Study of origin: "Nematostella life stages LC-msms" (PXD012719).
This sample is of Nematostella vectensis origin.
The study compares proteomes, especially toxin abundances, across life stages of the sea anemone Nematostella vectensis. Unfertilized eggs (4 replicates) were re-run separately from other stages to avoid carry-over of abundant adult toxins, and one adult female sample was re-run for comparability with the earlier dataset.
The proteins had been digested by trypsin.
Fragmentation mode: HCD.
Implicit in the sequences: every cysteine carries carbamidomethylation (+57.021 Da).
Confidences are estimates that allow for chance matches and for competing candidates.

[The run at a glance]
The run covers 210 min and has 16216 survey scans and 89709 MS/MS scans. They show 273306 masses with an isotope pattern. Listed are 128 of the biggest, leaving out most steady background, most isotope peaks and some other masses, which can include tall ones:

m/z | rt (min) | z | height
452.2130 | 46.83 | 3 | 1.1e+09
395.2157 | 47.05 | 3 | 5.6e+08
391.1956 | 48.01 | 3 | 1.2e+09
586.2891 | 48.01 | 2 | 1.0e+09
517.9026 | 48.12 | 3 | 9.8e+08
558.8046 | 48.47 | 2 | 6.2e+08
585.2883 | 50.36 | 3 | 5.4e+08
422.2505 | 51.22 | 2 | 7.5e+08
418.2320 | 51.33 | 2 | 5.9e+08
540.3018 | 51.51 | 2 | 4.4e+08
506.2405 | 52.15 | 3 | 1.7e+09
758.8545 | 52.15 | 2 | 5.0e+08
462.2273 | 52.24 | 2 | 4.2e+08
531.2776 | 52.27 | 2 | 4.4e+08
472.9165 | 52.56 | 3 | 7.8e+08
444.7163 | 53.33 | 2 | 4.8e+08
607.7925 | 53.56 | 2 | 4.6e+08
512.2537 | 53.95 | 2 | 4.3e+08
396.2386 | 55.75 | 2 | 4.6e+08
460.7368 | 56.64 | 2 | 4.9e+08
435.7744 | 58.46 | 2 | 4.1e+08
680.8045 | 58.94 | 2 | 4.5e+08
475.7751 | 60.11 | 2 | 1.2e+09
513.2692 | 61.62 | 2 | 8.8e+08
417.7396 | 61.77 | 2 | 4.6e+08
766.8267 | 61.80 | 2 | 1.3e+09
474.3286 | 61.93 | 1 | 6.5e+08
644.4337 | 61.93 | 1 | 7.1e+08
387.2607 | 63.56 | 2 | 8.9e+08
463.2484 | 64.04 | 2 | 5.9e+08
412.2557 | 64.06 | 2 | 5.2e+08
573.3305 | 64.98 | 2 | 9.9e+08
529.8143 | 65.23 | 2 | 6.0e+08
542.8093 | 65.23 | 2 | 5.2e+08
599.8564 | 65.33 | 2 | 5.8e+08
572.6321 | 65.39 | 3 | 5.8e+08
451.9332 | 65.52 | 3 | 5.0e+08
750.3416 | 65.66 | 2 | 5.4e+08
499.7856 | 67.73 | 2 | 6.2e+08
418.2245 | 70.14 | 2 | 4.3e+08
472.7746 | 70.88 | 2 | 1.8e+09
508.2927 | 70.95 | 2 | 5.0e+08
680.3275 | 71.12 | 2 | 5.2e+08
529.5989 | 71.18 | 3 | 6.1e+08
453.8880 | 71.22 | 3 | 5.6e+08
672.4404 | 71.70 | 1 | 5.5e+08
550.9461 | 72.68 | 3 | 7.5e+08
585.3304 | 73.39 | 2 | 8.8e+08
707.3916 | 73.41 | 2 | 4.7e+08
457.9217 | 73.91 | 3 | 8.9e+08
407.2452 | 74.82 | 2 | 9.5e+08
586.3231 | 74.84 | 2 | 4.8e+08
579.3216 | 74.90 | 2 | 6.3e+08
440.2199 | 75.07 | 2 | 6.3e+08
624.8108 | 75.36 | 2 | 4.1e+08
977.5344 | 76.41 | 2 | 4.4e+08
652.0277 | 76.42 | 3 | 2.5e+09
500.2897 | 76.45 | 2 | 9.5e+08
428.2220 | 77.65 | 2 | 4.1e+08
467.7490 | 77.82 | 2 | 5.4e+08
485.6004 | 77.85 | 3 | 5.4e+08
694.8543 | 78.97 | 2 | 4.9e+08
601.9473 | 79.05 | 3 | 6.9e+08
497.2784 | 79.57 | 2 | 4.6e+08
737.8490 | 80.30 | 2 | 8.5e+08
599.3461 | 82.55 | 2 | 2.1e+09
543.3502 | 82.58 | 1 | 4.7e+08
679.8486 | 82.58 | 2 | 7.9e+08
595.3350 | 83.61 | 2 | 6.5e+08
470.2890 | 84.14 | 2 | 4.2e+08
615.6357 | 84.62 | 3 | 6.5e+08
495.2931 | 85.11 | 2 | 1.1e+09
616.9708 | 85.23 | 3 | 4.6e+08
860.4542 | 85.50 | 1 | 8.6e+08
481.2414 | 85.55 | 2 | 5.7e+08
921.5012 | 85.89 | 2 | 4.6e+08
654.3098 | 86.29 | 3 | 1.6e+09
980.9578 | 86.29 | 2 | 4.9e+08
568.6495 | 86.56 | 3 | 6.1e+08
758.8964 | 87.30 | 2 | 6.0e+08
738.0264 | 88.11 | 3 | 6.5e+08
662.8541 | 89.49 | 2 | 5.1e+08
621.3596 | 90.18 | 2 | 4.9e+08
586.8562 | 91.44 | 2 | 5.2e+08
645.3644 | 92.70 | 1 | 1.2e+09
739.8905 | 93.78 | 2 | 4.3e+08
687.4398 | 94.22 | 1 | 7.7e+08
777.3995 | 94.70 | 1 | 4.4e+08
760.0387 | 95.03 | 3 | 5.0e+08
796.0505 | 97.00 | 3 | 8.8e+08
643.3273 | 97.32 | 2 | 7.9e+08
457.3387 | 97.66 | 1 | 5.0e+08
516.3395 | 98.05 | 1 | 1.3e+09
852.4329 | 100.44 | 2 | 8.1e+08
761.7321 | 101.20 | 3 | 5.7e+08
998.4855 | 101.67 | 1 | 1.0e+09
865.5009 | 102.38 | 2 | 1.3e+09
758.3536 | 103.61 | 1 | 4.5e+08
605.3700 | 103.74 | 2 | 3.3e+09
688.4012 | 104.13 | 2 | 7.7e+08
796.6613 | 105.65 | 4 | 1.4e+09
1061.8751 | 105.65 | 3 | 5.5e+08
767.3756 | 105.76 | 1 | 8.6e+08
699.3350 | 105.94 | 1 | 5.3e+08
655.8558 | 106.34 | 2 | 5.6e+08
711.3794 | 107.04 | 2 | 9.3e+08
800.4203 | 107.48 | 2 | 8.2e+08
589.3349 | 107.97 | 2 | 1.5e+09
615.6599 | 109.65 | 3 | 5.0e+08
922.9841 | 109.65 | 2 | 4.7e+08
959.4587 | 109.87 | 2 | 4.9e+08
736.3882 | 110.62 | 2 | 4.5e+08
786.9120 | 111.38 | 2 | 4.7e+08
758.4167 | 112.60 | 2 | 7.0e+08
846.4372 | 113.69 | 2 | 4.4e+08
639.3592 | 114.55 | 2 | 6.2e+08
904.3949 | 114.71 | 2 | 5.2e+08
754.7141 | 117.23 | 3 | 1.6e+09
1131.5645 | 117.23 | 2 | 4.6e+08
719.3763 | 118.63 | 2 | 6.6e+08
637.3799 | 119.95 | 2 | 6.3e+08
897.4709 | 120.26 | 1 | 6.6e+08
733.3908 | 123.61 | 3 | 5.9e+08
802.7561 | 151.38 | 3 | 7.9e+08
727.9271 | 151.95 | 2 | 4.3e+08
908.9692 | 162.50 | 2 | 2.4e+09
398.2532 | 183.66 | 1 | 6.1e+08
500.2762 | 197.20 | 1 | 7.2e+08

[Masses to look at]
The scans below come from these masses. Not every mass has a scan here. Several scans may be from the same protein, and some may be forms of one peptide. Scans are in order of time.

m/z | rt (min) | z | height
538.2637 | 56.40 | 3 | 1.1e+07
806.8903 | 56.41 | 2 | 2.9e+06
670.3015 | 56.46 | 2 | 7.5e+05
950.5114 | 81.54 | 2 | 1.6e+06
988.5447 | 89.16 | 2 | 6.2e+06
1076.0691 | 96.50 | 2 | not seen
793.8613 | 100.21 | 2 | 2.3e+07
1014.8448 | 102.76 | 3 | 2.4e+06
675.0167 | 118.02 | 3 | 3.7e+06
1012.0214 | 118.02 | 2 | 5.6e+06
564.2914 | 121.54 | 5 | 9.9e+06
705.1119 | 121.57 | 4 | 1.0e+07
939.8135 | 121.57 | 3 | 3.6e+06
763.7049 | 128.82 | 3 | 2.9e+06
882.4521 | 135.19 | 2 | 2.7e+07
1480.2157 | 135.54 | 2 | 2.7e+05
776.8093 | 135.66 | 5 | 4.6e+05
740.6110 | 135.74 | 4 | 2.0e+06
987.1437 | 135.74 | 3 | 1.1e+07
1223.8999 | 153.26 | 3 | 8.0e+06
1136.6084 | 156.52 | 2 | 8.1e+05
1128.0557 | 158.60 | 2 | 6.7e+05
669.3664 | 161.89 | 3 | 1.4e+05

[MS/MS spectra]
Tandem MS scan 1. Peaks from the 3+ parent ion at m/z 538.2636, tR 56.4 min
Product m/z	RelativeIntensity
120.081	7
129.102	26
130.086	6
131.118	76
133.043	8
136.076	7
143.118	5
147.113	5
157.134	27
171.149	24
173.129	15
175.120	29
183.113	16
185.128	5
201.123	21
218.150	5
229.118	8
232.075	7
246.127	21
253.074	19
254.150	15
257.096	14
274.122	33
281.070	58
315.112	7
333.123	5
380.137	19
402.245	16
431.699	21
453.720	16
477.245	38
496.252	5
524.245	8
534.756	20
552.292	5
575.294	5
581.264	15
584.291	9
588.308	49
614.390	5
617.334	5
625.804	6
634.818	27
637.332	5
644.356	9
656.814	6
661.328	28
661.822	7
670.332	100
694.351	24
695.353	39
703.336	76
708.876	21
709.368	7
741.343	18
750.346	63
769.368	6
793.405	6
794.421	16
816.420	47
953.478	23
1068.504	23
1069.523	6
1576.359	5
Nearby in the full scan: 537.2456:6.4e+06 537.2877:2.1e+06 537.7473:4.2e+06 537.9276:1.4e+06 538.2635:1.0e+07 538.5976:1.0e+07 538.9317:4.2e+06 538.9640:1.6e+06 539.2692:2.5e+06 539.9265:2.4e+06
Candidates:
  LCATVDHIDGEVQR - firm
Source protein: Major vault protein (NEMVEDRAFT_v1g238247, A7RH80)
Annotated peaks:
133.04	immonium C(cam)
173.13	internal TV-CO
175.12	y1
183.11	internal TV-H2O
201.12	internal TV
229.12	internal ID
232.08	internal CA
246.13	a2
274.12	b2
315.11	internal CAT-H2O
333.12	internal CAT
402.25	y3
477.25	y8++
534.76	y9++
584.29	y10++
588.31	y5
625.80	y11-H2O++
634.82	y11++
661.33	y12-H2O++
661.82	y12-NH3++
670.33	y12++
703.34	y6
741.34	y13-H2O++
750.35	y13++
816.42	y7
953.48	y8
1068.50	y9

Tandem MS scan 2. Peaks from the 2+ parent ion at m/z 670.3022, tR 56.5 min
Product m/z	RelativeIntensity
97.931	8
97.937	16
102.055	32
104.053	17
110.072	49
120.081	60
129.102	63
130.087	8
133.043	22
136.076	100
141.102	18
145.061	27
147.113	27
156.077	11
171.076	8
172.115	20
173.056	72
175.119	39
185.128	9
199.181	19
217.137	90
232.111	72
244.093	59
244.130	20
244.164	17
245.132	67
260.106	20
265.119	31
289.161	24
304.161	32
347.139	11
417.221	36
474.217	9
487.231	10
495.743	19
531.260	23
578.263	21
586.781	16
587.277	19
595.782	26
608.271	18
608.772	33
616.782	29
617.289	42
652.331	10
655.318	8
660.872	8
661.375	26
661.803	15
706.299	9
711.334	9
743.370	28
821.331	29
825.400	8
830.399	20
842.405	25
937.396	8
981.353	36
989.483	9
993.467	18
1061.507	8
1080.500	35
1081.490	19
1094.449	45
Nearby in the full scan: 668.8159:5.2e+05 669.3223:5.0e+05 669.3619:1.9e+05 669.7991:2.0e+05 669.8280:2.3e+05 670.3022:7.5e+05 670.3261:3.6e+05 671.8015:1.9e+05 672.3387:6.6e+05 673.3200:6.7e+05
Candidates:
  CVSYSPEIDNR - good
Source protein: Piwi2 (A0A286RTI8)
Annotated peaks:
102.06	immonium E
133.04	a1
136.08	immonium Y
175.12	y1
232.11	a2
260.11	b2
289.16	y2
347.14	b3
743.37	y6
830.40	y7
993.47	y8
1080.50	y9

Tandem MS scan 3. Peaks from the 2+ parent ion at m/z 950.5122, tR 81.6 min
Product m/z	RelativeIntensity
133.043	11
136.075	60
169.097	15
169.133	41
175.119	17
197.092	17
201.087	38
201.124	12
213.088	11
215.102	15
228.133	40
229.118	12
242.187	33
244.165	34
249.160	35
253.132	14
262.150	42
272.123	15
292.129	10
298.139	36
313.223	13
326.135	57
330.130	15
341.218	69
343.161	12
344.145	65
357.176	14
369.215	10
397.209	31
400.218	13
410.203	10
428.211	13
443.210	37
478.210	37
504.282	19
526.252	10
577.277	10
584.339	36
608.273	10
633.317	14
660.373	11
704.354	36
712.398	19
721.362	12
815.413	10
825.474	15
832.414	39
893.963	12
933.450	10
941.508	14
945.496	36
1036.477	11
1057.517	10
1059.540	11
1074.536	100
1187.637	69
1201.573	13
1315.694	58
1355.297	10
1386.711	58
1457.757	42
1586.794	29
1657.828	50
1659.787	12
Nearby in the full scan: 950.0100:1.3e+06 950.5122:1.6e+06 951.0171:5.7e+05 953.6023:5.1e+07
Candidates:
  LKAEAAQIELQAELESR at M+1 - firm
Source protein: Major vault protein (NEMVEDRAFT_v1g238247, A7RH80)
Annotated peaks:
175.12	y1
201.09	internal AE
242.19	b2
262.15	y2
272.12	internal AEA
313.22	b3
343.16	internal AEAA
400.22	internal KAEA
443.21	internal AELE
504.28	y4
584.34	b6
633.32	y5
704.35	y6
712.40	b7
825.47	b8
832.41	y7
941.51	precursor-NH3++
945.50	y8
1057.52	y9-NH3
1074.54	y9
1187.64	y10
1315.69	y11
1386.71	y12
1457.76	y13
1586.79	y14
1657.83	y15

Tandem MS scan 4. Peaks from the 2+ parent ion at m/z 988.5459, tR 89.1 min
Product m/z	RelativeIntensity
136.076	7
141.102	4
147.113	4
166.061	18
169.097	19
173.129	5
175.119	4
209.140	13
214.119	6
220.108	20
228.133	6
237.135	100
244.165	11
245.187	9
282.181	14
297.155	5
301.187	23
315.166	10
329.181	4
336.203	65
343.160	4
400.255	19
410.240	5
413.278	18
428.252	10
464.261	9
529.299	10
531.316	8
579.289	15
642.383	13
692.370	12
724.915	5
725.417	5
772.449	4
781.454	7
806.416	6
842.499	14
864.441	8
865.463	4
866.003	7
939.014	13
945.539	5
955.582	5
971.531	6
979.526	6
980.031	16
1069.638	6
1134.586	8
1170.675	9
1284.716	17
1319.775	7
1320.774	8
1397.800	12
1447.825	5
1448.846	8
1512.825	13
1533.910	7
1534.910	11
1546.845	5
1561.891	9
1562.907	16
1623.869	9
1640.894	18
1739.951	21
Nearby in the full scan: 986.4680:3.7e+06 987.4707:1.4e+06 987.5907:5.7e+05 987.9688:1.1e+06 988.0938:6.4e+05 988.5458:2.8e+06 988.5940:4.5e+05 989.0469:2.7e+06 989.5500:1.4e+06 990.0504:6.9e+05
Candidates:
  VHVQDLNTNITVLEVGPK - firm
Source protein: Major vault protein (NEMVEDRAFT_v1g238247, A7RH80)
Annotated peaks:
147.11	y1
209.14	a2
228.13	internal VQ
237.14	b2
244.17	y2
301.19	y3
329.18	internal LNT
336.20	b3
343.16	internal VQD
400.26	y4
428.25	internal NITV
464.26	b4
529.30	y5
579.29	b5
642.38	y6
692.37	b6
806.42	b7
842.50	y8
939.01	y17++
955.58	y9
980.03	precursor-NH3++
1134.59	b10
1170.68	y11
1284.72	y12
1397.80	y13
1512.83	y14
1623.87	y15-NH3
1640.89	y15
1739.95	y16

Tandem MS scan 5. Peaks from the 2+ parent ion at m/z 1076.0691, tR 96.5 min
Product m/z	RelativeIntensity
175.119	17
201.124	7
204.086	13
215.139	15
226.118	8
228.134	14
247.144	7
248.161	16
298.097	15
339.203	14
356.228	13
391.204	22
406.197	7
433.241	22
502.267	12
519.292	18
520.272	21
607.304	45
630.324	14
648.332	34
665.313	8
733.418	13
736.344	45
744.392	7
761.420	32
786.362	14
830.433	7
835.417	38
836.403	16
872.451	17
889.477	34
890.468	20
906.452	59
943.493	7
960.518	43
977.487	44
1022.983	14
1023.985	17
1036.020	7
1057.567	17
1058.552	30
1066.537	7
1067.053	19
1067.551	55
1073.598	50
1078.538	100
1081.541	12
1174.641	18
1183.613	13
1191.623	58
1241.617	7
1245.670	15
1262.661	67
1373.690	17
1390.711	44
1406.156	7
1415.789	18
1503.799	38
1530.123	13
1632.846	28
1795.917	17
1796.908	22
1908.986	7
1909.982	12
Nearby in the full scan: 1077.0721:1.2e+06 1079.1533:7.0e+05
Candidates:
  KNLYELQAITAAVESSGQTK - firm
Source protein: Major vault protein (NEMVEDRAFT_v1g238247, A7RH80)
Annotated peaks:
215.14	internal IT
226.12	b2-NH3
228.13	internal NL
248.16	y2
339.20	b3-NH3
356.23	b3
406.20	internal LYE
433.24	y4
502.27	b4-NH3
519.29	b4
520.27	y5
607.30	y6
630.32	b5-H2O
648.33	b5
736.34	y7
744.39	b6-NH3
761.42	b6
835.42	y8
872.45	b7-NH3
889.48	b7
906.45	y9
943.49	b8-NH3
960.52	b8
977.49	y10
1067.05	precursor-H2O++
1067.55	precursor-NH3++
1073.60	b9
1078.54	y11
1174.64	b10
1191.62	y12
1245.67	b11
1262.66	y13
1373.69	y14-NH3
1390.71	y14
1415.79	b13
1503.80	y15
1632.85	y16
1795.92	y17
1796.91	y17 isotope
1908.99	y18
1909.98	y18 isotope

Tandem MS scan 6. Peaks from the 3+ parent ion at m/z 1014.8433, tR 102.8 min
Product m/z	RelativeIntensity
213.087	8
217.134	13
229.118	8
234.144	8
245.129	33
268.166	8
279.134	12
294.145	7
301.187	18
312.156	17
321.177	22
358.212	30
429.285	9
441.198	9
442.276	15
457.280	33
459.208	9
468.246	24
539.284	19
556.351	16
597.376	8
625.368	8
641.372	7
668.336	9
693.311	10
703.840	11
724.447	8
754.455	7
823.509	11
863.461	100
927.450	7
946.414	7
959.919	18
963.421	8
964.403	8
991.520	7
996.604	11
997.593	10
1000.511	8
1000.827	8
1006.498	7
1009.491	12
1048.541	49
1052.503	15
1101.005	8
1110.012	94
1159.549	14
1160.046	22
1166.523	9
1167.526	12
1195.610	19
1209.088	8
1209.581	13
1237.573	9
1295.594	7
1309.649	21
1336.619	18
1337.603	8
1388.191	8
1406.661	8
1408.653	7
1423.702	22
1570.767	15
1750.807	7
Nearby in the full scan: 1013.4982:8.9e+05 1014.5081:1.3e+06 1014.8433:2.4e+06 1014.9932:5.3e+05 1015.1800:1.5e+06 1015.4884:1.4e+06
Candidates:
  GPLPFIVVPPGHYCVIENPATDTHEPGK at M+1 - good
Source protein: Major vault protein (NEMVEDRAFT_v1g238247, A7RH80)
Annotated peaks:
268.17	b3
301.19	y3
358.21	internal LPF
457.28	internal PFIV
556.35	internal PFIVV
597.38	a6
625.37	b6
668.34	y6
724.45	b7
823.51	b8
1052.50	y10
1101.01	y20-H2O++
1110.01	y20++
1159.55	y21++
1160.05	y21++ isotope
1209.09	y22++
1209.58	y22++ isotope
1295.59	y12
1408.65	y13

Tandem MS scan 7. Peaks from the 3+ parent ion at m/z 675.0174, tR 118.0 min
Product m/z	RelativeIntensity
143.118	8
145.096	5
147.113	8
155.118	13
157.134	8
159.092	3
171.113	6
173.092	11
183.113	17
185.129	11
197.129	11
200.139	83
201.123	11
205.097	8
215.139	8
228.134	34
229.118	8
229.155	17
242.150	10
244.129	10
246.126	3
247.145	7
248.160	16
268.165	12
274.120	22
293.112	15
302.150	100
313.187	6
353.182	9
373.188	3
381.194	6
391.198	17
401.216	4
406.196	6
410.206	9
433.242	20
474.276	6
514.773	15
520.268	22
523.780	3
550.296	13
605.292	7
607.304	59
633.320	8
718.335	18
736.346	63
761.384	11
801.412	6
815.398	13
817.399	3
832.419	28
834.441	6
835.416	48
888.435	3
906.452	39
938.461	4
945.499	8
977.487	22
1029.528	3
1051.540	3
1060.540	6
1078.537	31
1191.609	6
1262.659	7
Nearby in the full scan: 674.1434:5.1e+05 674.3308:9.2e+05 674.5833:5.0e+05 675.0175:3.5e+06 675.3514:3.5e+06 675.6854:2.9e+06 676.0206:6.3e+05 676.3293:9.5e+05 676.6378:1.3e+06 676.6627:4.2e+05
Compared with scan 5, this peptide measures about 128.09 Da lighter. Recurring here: scan 5's y5, y6, y7, y8, y9, y10, y11 and y13. Shifted by that mass: scan 5's b3 to 228.13 (b2 here), b4 to 391.20 (b3 here), b6 to 633.32 (b5 here), b7 to 761.38 (b6 here), b8 to 832.42 (b7 here).
Candidates:
  NLYELQAITAAVESSGQTK - firm
Source protein: Major vault protein (NEMVEDRAFT_v1g238247, A7RH80)
Annotated peaks:
143.12	internal AV-CO
145.10	internal TA-CO
147.11	y1
157.13	internal AI-CO
171.11	internal AV
173.09	internal TA
185.13	internal AI
197.13	internal IT-H2O
200.14	a2
201.12	internal VE-CO
215.14	internal IT
228.13	b2
229.12	internal VE
242.15	internal LQ
244.13	internal TAA
248.16	y2
293.11	internal YE
313.19	internal LQA
373.19	b3-H2O
391.20	b3
406.20	internal LYE
433.24	y4
520.27	y5
607.30	y6
633.32	b5
718.34	y7-H2O
736.35	y7
761.38	b6
815.40	b7-NH3
817.40	y8-H2O
832.42	b7
835.42	y8
888.44	y9-H2O
906.45	y9
945.50	b8
977.49	y10
1029.53	b9-NH3
1078.54	y11
1262.66	y13

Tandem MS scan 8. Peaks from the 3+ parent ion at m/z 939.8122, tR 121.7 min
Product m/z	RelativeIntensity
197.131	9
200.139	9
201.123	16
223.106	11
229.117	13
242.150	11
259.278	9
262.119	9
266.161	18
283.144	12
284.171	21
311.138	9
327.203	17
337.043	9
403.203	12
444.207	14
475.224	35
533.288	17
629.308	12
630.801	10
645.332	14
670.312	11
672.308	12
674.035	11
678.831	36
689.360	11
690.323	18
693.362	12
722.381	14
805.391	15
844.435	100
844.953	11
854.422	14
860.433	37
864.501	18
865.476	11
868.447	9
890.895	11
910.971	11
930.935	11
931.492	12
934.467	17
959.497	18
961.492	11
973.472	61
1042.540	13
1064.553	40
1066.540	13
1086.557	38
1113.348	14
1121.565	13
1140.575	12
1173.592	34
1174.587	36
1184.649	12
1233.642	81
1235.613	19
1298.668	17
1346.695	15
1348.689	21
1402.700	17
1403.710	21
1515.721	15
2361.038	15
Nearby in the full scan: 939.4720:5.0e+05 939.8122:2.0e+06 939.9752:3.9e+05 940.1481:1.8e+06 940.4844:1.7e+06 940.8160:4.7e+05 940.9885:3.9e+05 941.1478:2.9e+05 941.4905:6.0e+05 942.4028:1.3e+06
Candidates:
  FDDNRLVVTNIDIQSIEPVDLNMR at M+1 - good
Source protein: Major vault protein (NEMVEDRAFT_v1g238247, A7RH80)
Annotated peaks:
444.21	internal TNID
533.29	y4
844.44	y7
860.43	b7
959.50	b8
973.47	y8
1042.54	b9-H2O
1086.56	y9
1173.59	y10
1174.59	b10
1402.70	b12
1403.71	b12 isotope

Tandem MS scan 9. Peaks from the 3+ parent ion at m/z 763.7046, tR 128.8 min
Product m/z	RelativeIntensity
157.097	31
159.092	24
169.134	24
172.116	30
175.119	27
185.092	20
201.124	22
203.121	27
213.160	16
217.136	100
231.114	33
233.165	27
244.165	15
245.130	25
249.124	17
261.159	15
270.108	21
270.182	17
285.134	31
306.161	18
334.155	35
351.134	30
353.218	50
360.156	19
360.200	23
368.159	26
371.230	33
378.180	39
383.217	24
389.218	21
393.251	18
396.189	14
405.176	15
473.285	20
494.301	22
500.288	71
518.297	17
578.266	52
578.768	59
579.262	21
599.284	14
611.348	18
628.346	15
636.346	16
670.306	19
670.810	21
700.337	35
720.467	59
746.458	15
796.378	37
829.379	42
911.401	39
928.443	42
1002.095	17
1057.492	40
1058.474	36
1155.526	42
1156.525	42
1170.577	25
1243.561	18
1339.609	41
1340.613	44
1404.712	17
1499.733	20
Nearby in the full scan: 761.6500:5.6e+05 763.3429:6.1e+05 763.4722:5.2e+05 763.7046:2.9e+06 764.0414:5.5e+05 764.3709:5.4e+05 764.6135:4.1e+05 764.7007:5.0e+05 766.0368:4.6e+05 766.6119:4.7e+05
Candidates:
  MLGPDYITDLLEVETTDHAR - firm
Source protein: Major vault protein (NEMVEDRAFT_v1g238247, A7RH80)
Annotated peaks:
175.12	y1
217.14	a2
245.13	b2
270.11	internal GPD
383.22	y3
599.28	y5
700.34	y6
829.38	y7
928.44	y8
1057.49	y9
1170.58	y10
1499.73	y13

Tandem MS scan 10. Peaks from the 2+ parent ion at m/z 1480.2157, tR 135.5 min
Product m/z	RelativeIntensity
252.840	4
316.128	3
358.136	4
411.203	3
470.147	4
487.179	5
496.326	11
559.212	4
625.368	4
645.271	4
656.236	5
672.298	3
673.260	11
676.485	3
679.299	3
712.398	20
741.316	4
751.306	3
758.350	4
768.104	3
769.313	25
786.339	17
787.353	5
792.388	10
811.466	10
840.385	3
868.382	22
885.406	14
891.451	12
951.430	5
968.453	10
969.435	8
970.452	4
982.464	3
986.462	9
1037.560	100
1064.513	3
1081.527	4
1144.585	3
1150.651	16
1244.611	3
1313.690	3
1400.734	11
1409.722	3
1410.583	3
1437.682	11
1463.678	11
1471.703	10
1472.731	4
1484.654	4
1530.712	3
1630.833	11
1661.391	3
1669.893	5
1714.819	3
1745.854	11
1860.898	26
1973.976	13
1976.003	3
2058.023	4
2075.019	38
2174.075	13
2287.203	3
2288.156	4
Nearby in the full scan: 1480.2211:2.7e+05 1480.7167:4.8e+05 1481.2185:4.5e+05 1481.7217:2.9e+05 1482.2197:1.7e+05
Candidates:
  NAGDEWLVTIDDTESYIPEVSEHLVK - firm
Source protein: Major vault protein (NEMVEDRAFT_v1g238247, A7RH80)
Annotated peaks:
316.13	internal EW
358.14	b4
470.15	b5-NH3
487.18	b5
496.33	y4
625.37	y5
656.24	b6-NH3
673.26	b6
712.40	y6
758.35	a7
769.31	b7-NH3
786.34	b7
811.47	y7
868.38	b8-NH3
885.41	b8
968.45	b9-H2O
969.44	b9-NH3
986.46	b9
1037.56	y9
1081.53	b10-H2O
1150.65	y10
1313.69	y11
1400.73	y12
1471.70	precursor-NH3++
1630.83	y14
1745.85	y15
1860.90	y16
1973.98	y17
2058.02	y18-NH3
2075.02	y18
2174.08	y19
2287.20	y20

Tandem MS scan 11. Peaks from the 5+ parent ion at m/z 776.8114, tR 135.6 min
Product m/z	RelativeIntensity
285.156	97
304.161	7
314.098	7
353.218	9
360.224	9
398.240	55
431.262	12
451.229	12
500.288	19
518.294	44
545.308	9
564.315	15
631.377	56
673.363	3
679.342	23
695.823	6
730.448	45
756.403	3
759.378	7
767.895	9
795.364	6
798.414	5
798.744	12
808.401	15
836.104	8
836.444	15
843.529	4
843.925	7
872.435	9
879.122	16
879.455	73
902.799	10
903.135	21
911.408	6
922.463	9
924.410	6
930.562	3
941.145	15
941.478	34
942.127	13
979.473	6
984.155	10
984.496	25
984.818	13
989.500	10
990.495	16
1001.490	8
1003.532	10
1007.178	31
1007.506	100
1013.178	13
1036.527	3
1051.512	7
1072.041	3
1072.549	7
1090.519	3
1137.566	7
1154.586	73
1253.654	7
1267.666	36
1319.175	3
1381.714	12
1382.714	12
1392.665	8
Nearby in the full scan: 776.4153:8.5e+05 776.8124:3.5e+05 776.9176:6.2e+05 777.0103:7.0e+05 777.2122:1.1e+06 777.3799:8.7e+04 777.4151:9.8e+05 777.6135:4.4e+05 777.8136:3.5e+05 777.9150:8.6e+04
Candidates:
  KGVSSFFLHPGESLEAGVQTAHILEADESLVLSAVNK - firm
Source protein: Major vault protein (NEMVEDRAFT_v1g238247, A7RH80)
Annotated peaks:
285.16	internal GVQ
360.22	y3
431.26	y4
500.29	y5-H2O
518.29	y5
631.38	y6
679.34	y13-NH3++
730.45	y7
798.41	b23+++
798.74	y23+++
808.40	b15++
836.10	b24+++
836.44	y24+++
843.53	y8
843.93	b16++
872.44	b17++
879.12	b25+++
902.80	b26+++
903.14	b26+++ isotope
930.56	y9
941.15	b27+++
941.48	b27+++ isotope
984.16	b28+++
984.50	b28+++ isotope
1003.53	b9
1013.18	b29+++
1036.53	b20++
1072.04	b21++
1072.55	b21++ isotope
1253.65	b24++
1381.71	y27-H2O++

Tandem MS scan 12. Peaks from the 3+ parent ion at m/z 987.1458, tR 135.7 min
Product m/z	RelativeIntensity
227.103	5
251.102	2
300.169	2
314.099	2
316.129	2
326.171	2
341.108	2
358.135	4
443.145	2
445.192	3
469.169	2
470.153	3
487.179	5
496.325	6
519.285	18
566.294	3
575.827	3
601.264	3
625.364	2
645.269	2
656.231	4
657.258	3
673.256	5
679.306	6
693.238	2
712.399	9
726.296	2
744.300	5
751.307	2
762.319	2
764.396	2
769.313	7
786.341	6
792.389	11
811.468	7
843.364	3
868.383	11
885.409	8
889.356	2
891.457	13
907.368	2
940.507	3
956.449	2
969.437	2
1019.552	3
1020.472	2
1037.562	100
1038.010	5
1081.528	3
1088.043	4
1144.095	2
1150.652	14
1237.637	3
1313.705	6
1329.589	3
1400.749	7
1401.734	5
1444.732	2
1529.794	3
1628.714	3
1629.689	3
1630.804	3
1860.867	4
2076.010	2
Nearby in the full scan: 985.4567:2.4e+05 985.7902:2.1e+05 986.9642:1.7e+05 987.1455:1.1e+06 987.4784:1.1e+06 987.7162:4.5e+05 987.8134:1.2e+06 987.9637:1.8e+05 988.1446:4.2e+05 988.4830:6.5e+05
The same neutral mass as scan 10, in a different charge state and at about the same time. Recurring here: scan 10's y5, y6, y7, y9, y10, y11, y12 and y16.
Candidates:
  NAGDEWLVTIDDTESYIPEVSEHLVK - firm
Source protein: Major vault protein (NEMVEDRAFT_v1g238247, A7RH80)
Annotated peaks:
227.10	internal PE
251.10	internal SY
300.17	internal WL
316.13	internal EW
326.17	internal PEV
341.11	b4-NH3
358.14	b4
445.19	internal TIDD
469.17	b5-H2O
470.15	b5-NH3
487.18	b5
496.33	y4
519.29	y9++
575.83	y10++
625.36	y5
656.23	b6-NH3
673.26	b6
679.31	internal PEVSEH
712.40	y6
769.31	b7-NH3
786.34	b7
811.47	y7
868.38	b8-NH3
885.41	b8
940.51	y8
969.44	b9-NH3
1019.55	y9-H2O
1037.56	y9
1038.01	y18++
1081.53	b10-H2O
1144.10	y20++
1150.65	y10
1313.71	y11
1329.59	b12
1400.75	y12
1529.79	y13
1628.71	b15-H2O
1629.69	b15-NH3
1860.87	y16

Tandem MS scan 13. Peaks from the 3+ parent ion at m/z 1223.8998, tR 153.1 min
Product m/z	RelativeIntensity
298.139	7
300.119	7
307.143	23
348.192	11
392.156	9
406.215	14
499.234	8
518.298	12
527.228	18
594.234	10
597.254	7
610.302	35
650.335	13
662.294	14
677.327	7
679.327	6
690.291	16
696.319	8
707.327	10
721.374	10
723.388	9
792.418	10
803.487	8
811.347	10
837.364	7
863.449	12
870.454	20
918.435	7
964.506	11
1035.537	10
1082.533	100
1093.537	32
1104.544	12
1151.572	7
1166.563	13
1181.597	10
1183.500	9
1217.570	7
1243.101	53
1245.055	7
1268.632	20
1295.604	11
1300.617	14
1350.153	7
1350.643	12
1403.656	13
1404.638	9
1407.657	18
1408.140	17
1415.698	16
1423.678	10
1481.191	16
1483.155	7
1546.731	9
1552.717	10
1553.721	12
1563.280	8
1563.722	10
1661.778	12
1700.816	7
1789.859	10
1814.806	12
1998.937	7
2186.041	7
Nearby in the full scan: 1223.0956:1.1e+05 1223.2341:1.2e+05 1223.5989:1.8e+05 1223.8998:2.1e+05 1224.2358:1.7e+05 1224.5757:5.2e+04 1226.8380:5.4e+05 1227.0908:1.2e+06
Candidates:
  IAMNNYFDVDPSDPEAVKDMFSVPDFIGFVCK at M+2 - firm
Source protein: Major vault protein (NEMVEDRAFT_v1g238247, A7RH80)
Annotated peaks:
298.14	internal PEA
300.12	internal DPS
307.14	y2
392.16	internal NNY
406.22	y3
527.23	b5-NH3
597.25	internal PSDPEA
610.30	y5
677.33	internal PDFIGF
679.33	a6
690.29	b6-NH3
707.33	b6
723.39	y6
837.36	b7-NH3
870.45	y7
1082.53	y9
1093.54	y19++
1181.60	y10
1183.50	b10
1217.57	precursor-NH3+++
1243.10	y22++
1268.63	y11
1300.62	y23++
1350.15	y24++
1407.66	y25++
1415.70	y12
1481.19	y26++
1546.73	y13
1553.72	y27-H2O++
1661.78	y14
1789.86	y15
2186.04	y19

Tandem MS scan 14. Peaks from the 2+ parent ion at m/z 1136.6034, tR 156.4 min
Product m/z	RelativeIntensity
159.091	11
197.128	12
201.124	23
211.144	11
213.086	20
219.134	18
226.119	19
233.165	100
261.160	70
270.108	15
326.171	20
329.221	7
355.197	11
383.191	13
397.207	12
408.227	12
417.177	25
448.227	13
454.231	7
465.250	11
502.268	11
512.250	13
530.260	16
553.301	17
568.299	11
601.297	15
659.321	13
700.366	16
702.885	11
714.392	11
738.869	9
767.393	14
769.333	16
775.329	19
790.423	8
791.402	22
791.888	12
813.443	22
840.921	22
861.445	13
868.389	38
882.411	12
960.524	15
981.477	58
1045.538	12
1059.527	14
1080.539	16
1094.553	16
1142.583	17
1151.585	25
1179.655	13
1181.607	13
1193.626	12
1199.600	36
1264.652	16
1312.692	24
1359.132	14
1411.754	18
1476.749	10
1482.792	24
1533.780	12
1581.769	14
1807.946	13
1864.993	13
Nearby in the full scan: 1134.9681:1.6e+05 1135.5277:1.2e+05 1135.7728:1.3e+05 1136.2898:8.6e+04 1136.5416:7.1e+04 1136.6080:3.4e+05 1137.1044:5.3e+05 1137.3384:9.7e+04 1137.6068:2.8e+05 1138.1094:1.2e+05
Candidates:
  FIFGPDLAVLGPHESFNVLSL - firm
Source protein: Major vault protein (NEMVEDRAFT_v1g238247, A7RH80)
Annotated peaks:
201.12	y2-H2O
219.13	y2
233.17	a2
261.16	b2
270.11	internal GPD
326.17	internal PDL
383.19	internal GPDL
397.21	internal PDLA
408.23	b3
417.18	internal FGPD
465.25	b4
659.32	b6-H2O
790.42	b7
861.45	b8
960.52	b9
1045.54	y9
1142.58	y10
1181.61	y11-H2O
1199.60	y11
1312.69	y12
1411.75	y13
1482.79	y14
1807.95	y17
1864.99	y18

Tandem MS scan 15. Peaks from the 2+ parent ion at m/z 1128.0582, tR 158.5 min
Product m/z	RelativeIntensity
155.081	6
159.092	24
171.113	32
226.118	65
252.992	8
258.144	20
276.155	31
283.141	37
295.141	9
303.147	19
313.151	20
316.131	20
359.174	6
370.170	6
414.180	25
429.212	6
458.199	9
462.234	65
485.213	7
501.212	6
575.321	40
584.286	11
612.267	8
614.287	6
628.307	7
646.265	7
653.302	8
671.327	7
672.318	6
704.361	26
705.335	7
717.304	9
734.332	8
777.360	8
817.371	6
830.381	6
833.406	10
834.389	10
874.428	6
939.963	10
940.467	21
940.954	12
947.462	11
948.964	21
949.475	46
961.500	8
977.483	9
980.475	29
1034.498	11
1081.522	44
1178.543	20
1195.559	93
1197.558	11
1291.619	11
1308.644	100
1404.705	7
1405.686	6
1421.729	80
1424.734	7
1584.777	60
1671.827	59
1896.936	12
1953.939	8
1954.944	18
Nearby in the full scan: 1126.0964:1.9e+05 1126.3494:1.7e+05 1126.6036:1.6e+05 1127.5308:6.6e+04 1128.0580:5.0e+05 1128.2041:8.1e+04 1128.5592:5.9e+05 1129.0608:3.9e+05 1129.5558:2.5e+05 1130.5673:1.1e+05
Candidates:
  AVMGPQSYLLNTFEELWEK - firm
Source protein: Major vault protein (NEMVEDRAFT_v1g238247, A7RH80)
Annotated peaks:
155.08	internal GP
159.09	immonium W
171.11	b2
226.12	internal PQ
258.14	y2-H2O
276.16	y2
283.14	internal GPQ
295.14	internal PQS-H2O
313.15	internal PQS
316.13	internal WE
359.17	b4
370.17	internal GPQS
414.18	internal MGPQ
429.21	internal ELW
462.23	y3
575.32	y4
584.29	b6
653.30	b7-H2O
671.33	b7
704.36	y5
833.41	y6
834.39	b8
939.96	y15-H2O++
940.47	y15-NH3++
947.46	b9
948.96	y15++
977.48	y16++
980.48	y7
1034.50	y17-NH3++
1081.52	y8
1178.54	y9-NH3
1195.56	y9
1291.62	y10-NH3
1308.64	y10
1404.71	b13-H2O
1405.69	b13-NH3
1421.73	y11
1584.78	y12
1671.83	y13
1896.94	y15
1953.94	y16

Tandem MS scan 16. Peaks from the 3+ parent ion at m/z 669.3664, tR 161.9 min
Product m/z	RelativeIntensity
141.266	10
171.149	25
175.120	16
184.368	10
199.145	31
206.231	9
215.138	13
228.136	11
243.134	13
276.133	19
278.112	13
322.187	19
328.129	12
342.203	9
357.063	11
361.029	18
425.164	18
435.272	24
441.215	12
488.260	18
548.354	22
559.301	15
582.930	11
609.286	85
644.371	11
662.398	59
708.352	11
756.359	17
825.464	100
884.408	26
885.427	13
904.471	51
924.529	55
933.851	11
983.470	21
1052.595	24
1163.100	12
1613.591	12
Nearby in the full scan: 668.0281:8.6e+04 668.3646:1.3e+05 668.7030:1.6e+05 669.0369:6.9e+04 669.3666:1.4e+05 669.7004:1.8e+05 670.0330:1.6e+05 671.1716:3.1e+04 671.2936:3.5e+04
Candidates:
  VVPPDDAIFQVYNILFR - firm
Source protein: Piwi2 (A0A286RTI8)
Annotated peaks:
171.15	a2
175.12	y1
199.15	b2
228.14	internal QV
276.13	internal FQ
278.11	internal YN
322.19	y2
425.16	internal PPDD
435.27	y3
548.35	y4
609.29	internal PPDDAI
662.40	y5
825.46	y6
904.47	y15++
924.53	y7
1052.60	y8

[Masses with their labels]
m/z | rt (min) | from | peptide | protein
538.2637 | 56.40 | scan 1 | LCATVDHIDGEVQR | Major vault protein (A7RH80)
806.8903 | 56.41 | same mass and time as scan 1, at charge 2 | LCATVDHIDGEVQR | Major vault protein (A7RH80)
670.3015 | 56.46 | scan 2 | CVSYSPEIDNR | Piwi2 (A0A286RTI8)
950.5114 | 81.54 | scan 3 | LKAEAAQIELQAELESR at M+1 | Major vault protein (A7RH80)
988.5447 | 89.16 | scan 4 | VHVQDLNTNITVLEVGPK | Major vault protein (A7RH80)
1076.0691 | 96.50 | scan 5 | KNLYELQAITAAVESSGQTK | Major vault protein (A7RH80)
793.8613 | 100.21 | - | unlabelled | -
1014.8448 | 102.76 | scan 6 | GPLPFIVVPPGHYCVIENPATDTHEPGK at M+1 | Major vault protein (A7RH80)
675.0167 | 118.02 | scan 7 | NLYELQAITAAVESSGQTK | Major vault protein (A7RH80)
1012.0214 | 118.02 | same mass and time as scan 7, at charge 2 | NLYELQAITAAVESSGQTK | Major vault protein (A7RH80)
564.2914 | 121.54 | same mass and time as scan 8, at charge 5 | FDDNRLVVTNIDIQSIEPVDLNMR at M+1 | Major vault protein (A7RH80)
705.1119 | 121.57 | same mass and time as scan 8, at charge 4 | FDDNRLVVTNIDIQSIEPVDLNMR at M+1 | Major vault protein (A7RH80)
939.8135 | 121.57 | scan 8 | FDDNRLVVTNIDIQSIEPVDLNMR at M+1 | Major vault protein (A7RH80)
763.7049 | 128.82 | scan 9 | MLGPDYITDLLEVETTDHAR | Major vault protein (A7RH80)
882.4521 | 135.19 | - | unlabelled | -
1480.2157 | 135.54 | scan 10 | NAGDEWLVTIDDTESYIPEVSEHLVK | Major vault protein (A7RH80)
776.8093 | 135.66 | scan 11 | KGVSSFFLHPGESLEAGVQTAHILEADESLVLSAVNK | Major vault protein (A7RH80)
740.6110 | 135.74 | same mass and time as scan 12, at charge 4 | NAGDEWLVTIDDTESYIPEVSEHLVK | Major vault protein (A7RH80)
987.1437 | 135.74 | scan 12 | NAGDEWLVTIDDTESYIPEVSEHLVK | Major vault protein (A7RH80)
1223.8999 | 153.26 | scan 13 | IAMNNYFDVDPSDPEAVKDMFSVPDFIGFVCK at M+2 | Major vault protein (A7RH80)
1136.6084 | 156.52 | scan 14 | FIFGPDLAVLGPHESFNVLSL | Major vault protein (A7RH80)
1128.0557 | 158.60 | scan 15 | AVMGPQSYLLNTFEELWEK | Major vault protein (A7RH80)
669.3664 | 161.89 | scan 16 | VVPPDDAIFQVYNILFR | Piwi2 (A0A286RTI8)

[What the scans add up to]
- Scans 1, 3, 4, 5, 6, 7, 8, 9, 10, 11, 12, 13, 14 and 15: 13 peptides of Major vault protein (NEMVEDRAFT_v1g238247, A7RH80). These scans cover residues 13-30, 43-70, 123-136, 256-281, 315-351, 413-431, 559-579, 596-615, 620-651, 696-719, 772-791 and 814-830 of its 979 residues.
- Scans 2 and 16: 2 peptides of Piwi2 (A0A286RTI8). These scans cover residues 324-334 and 392-408 of its 1057 residues.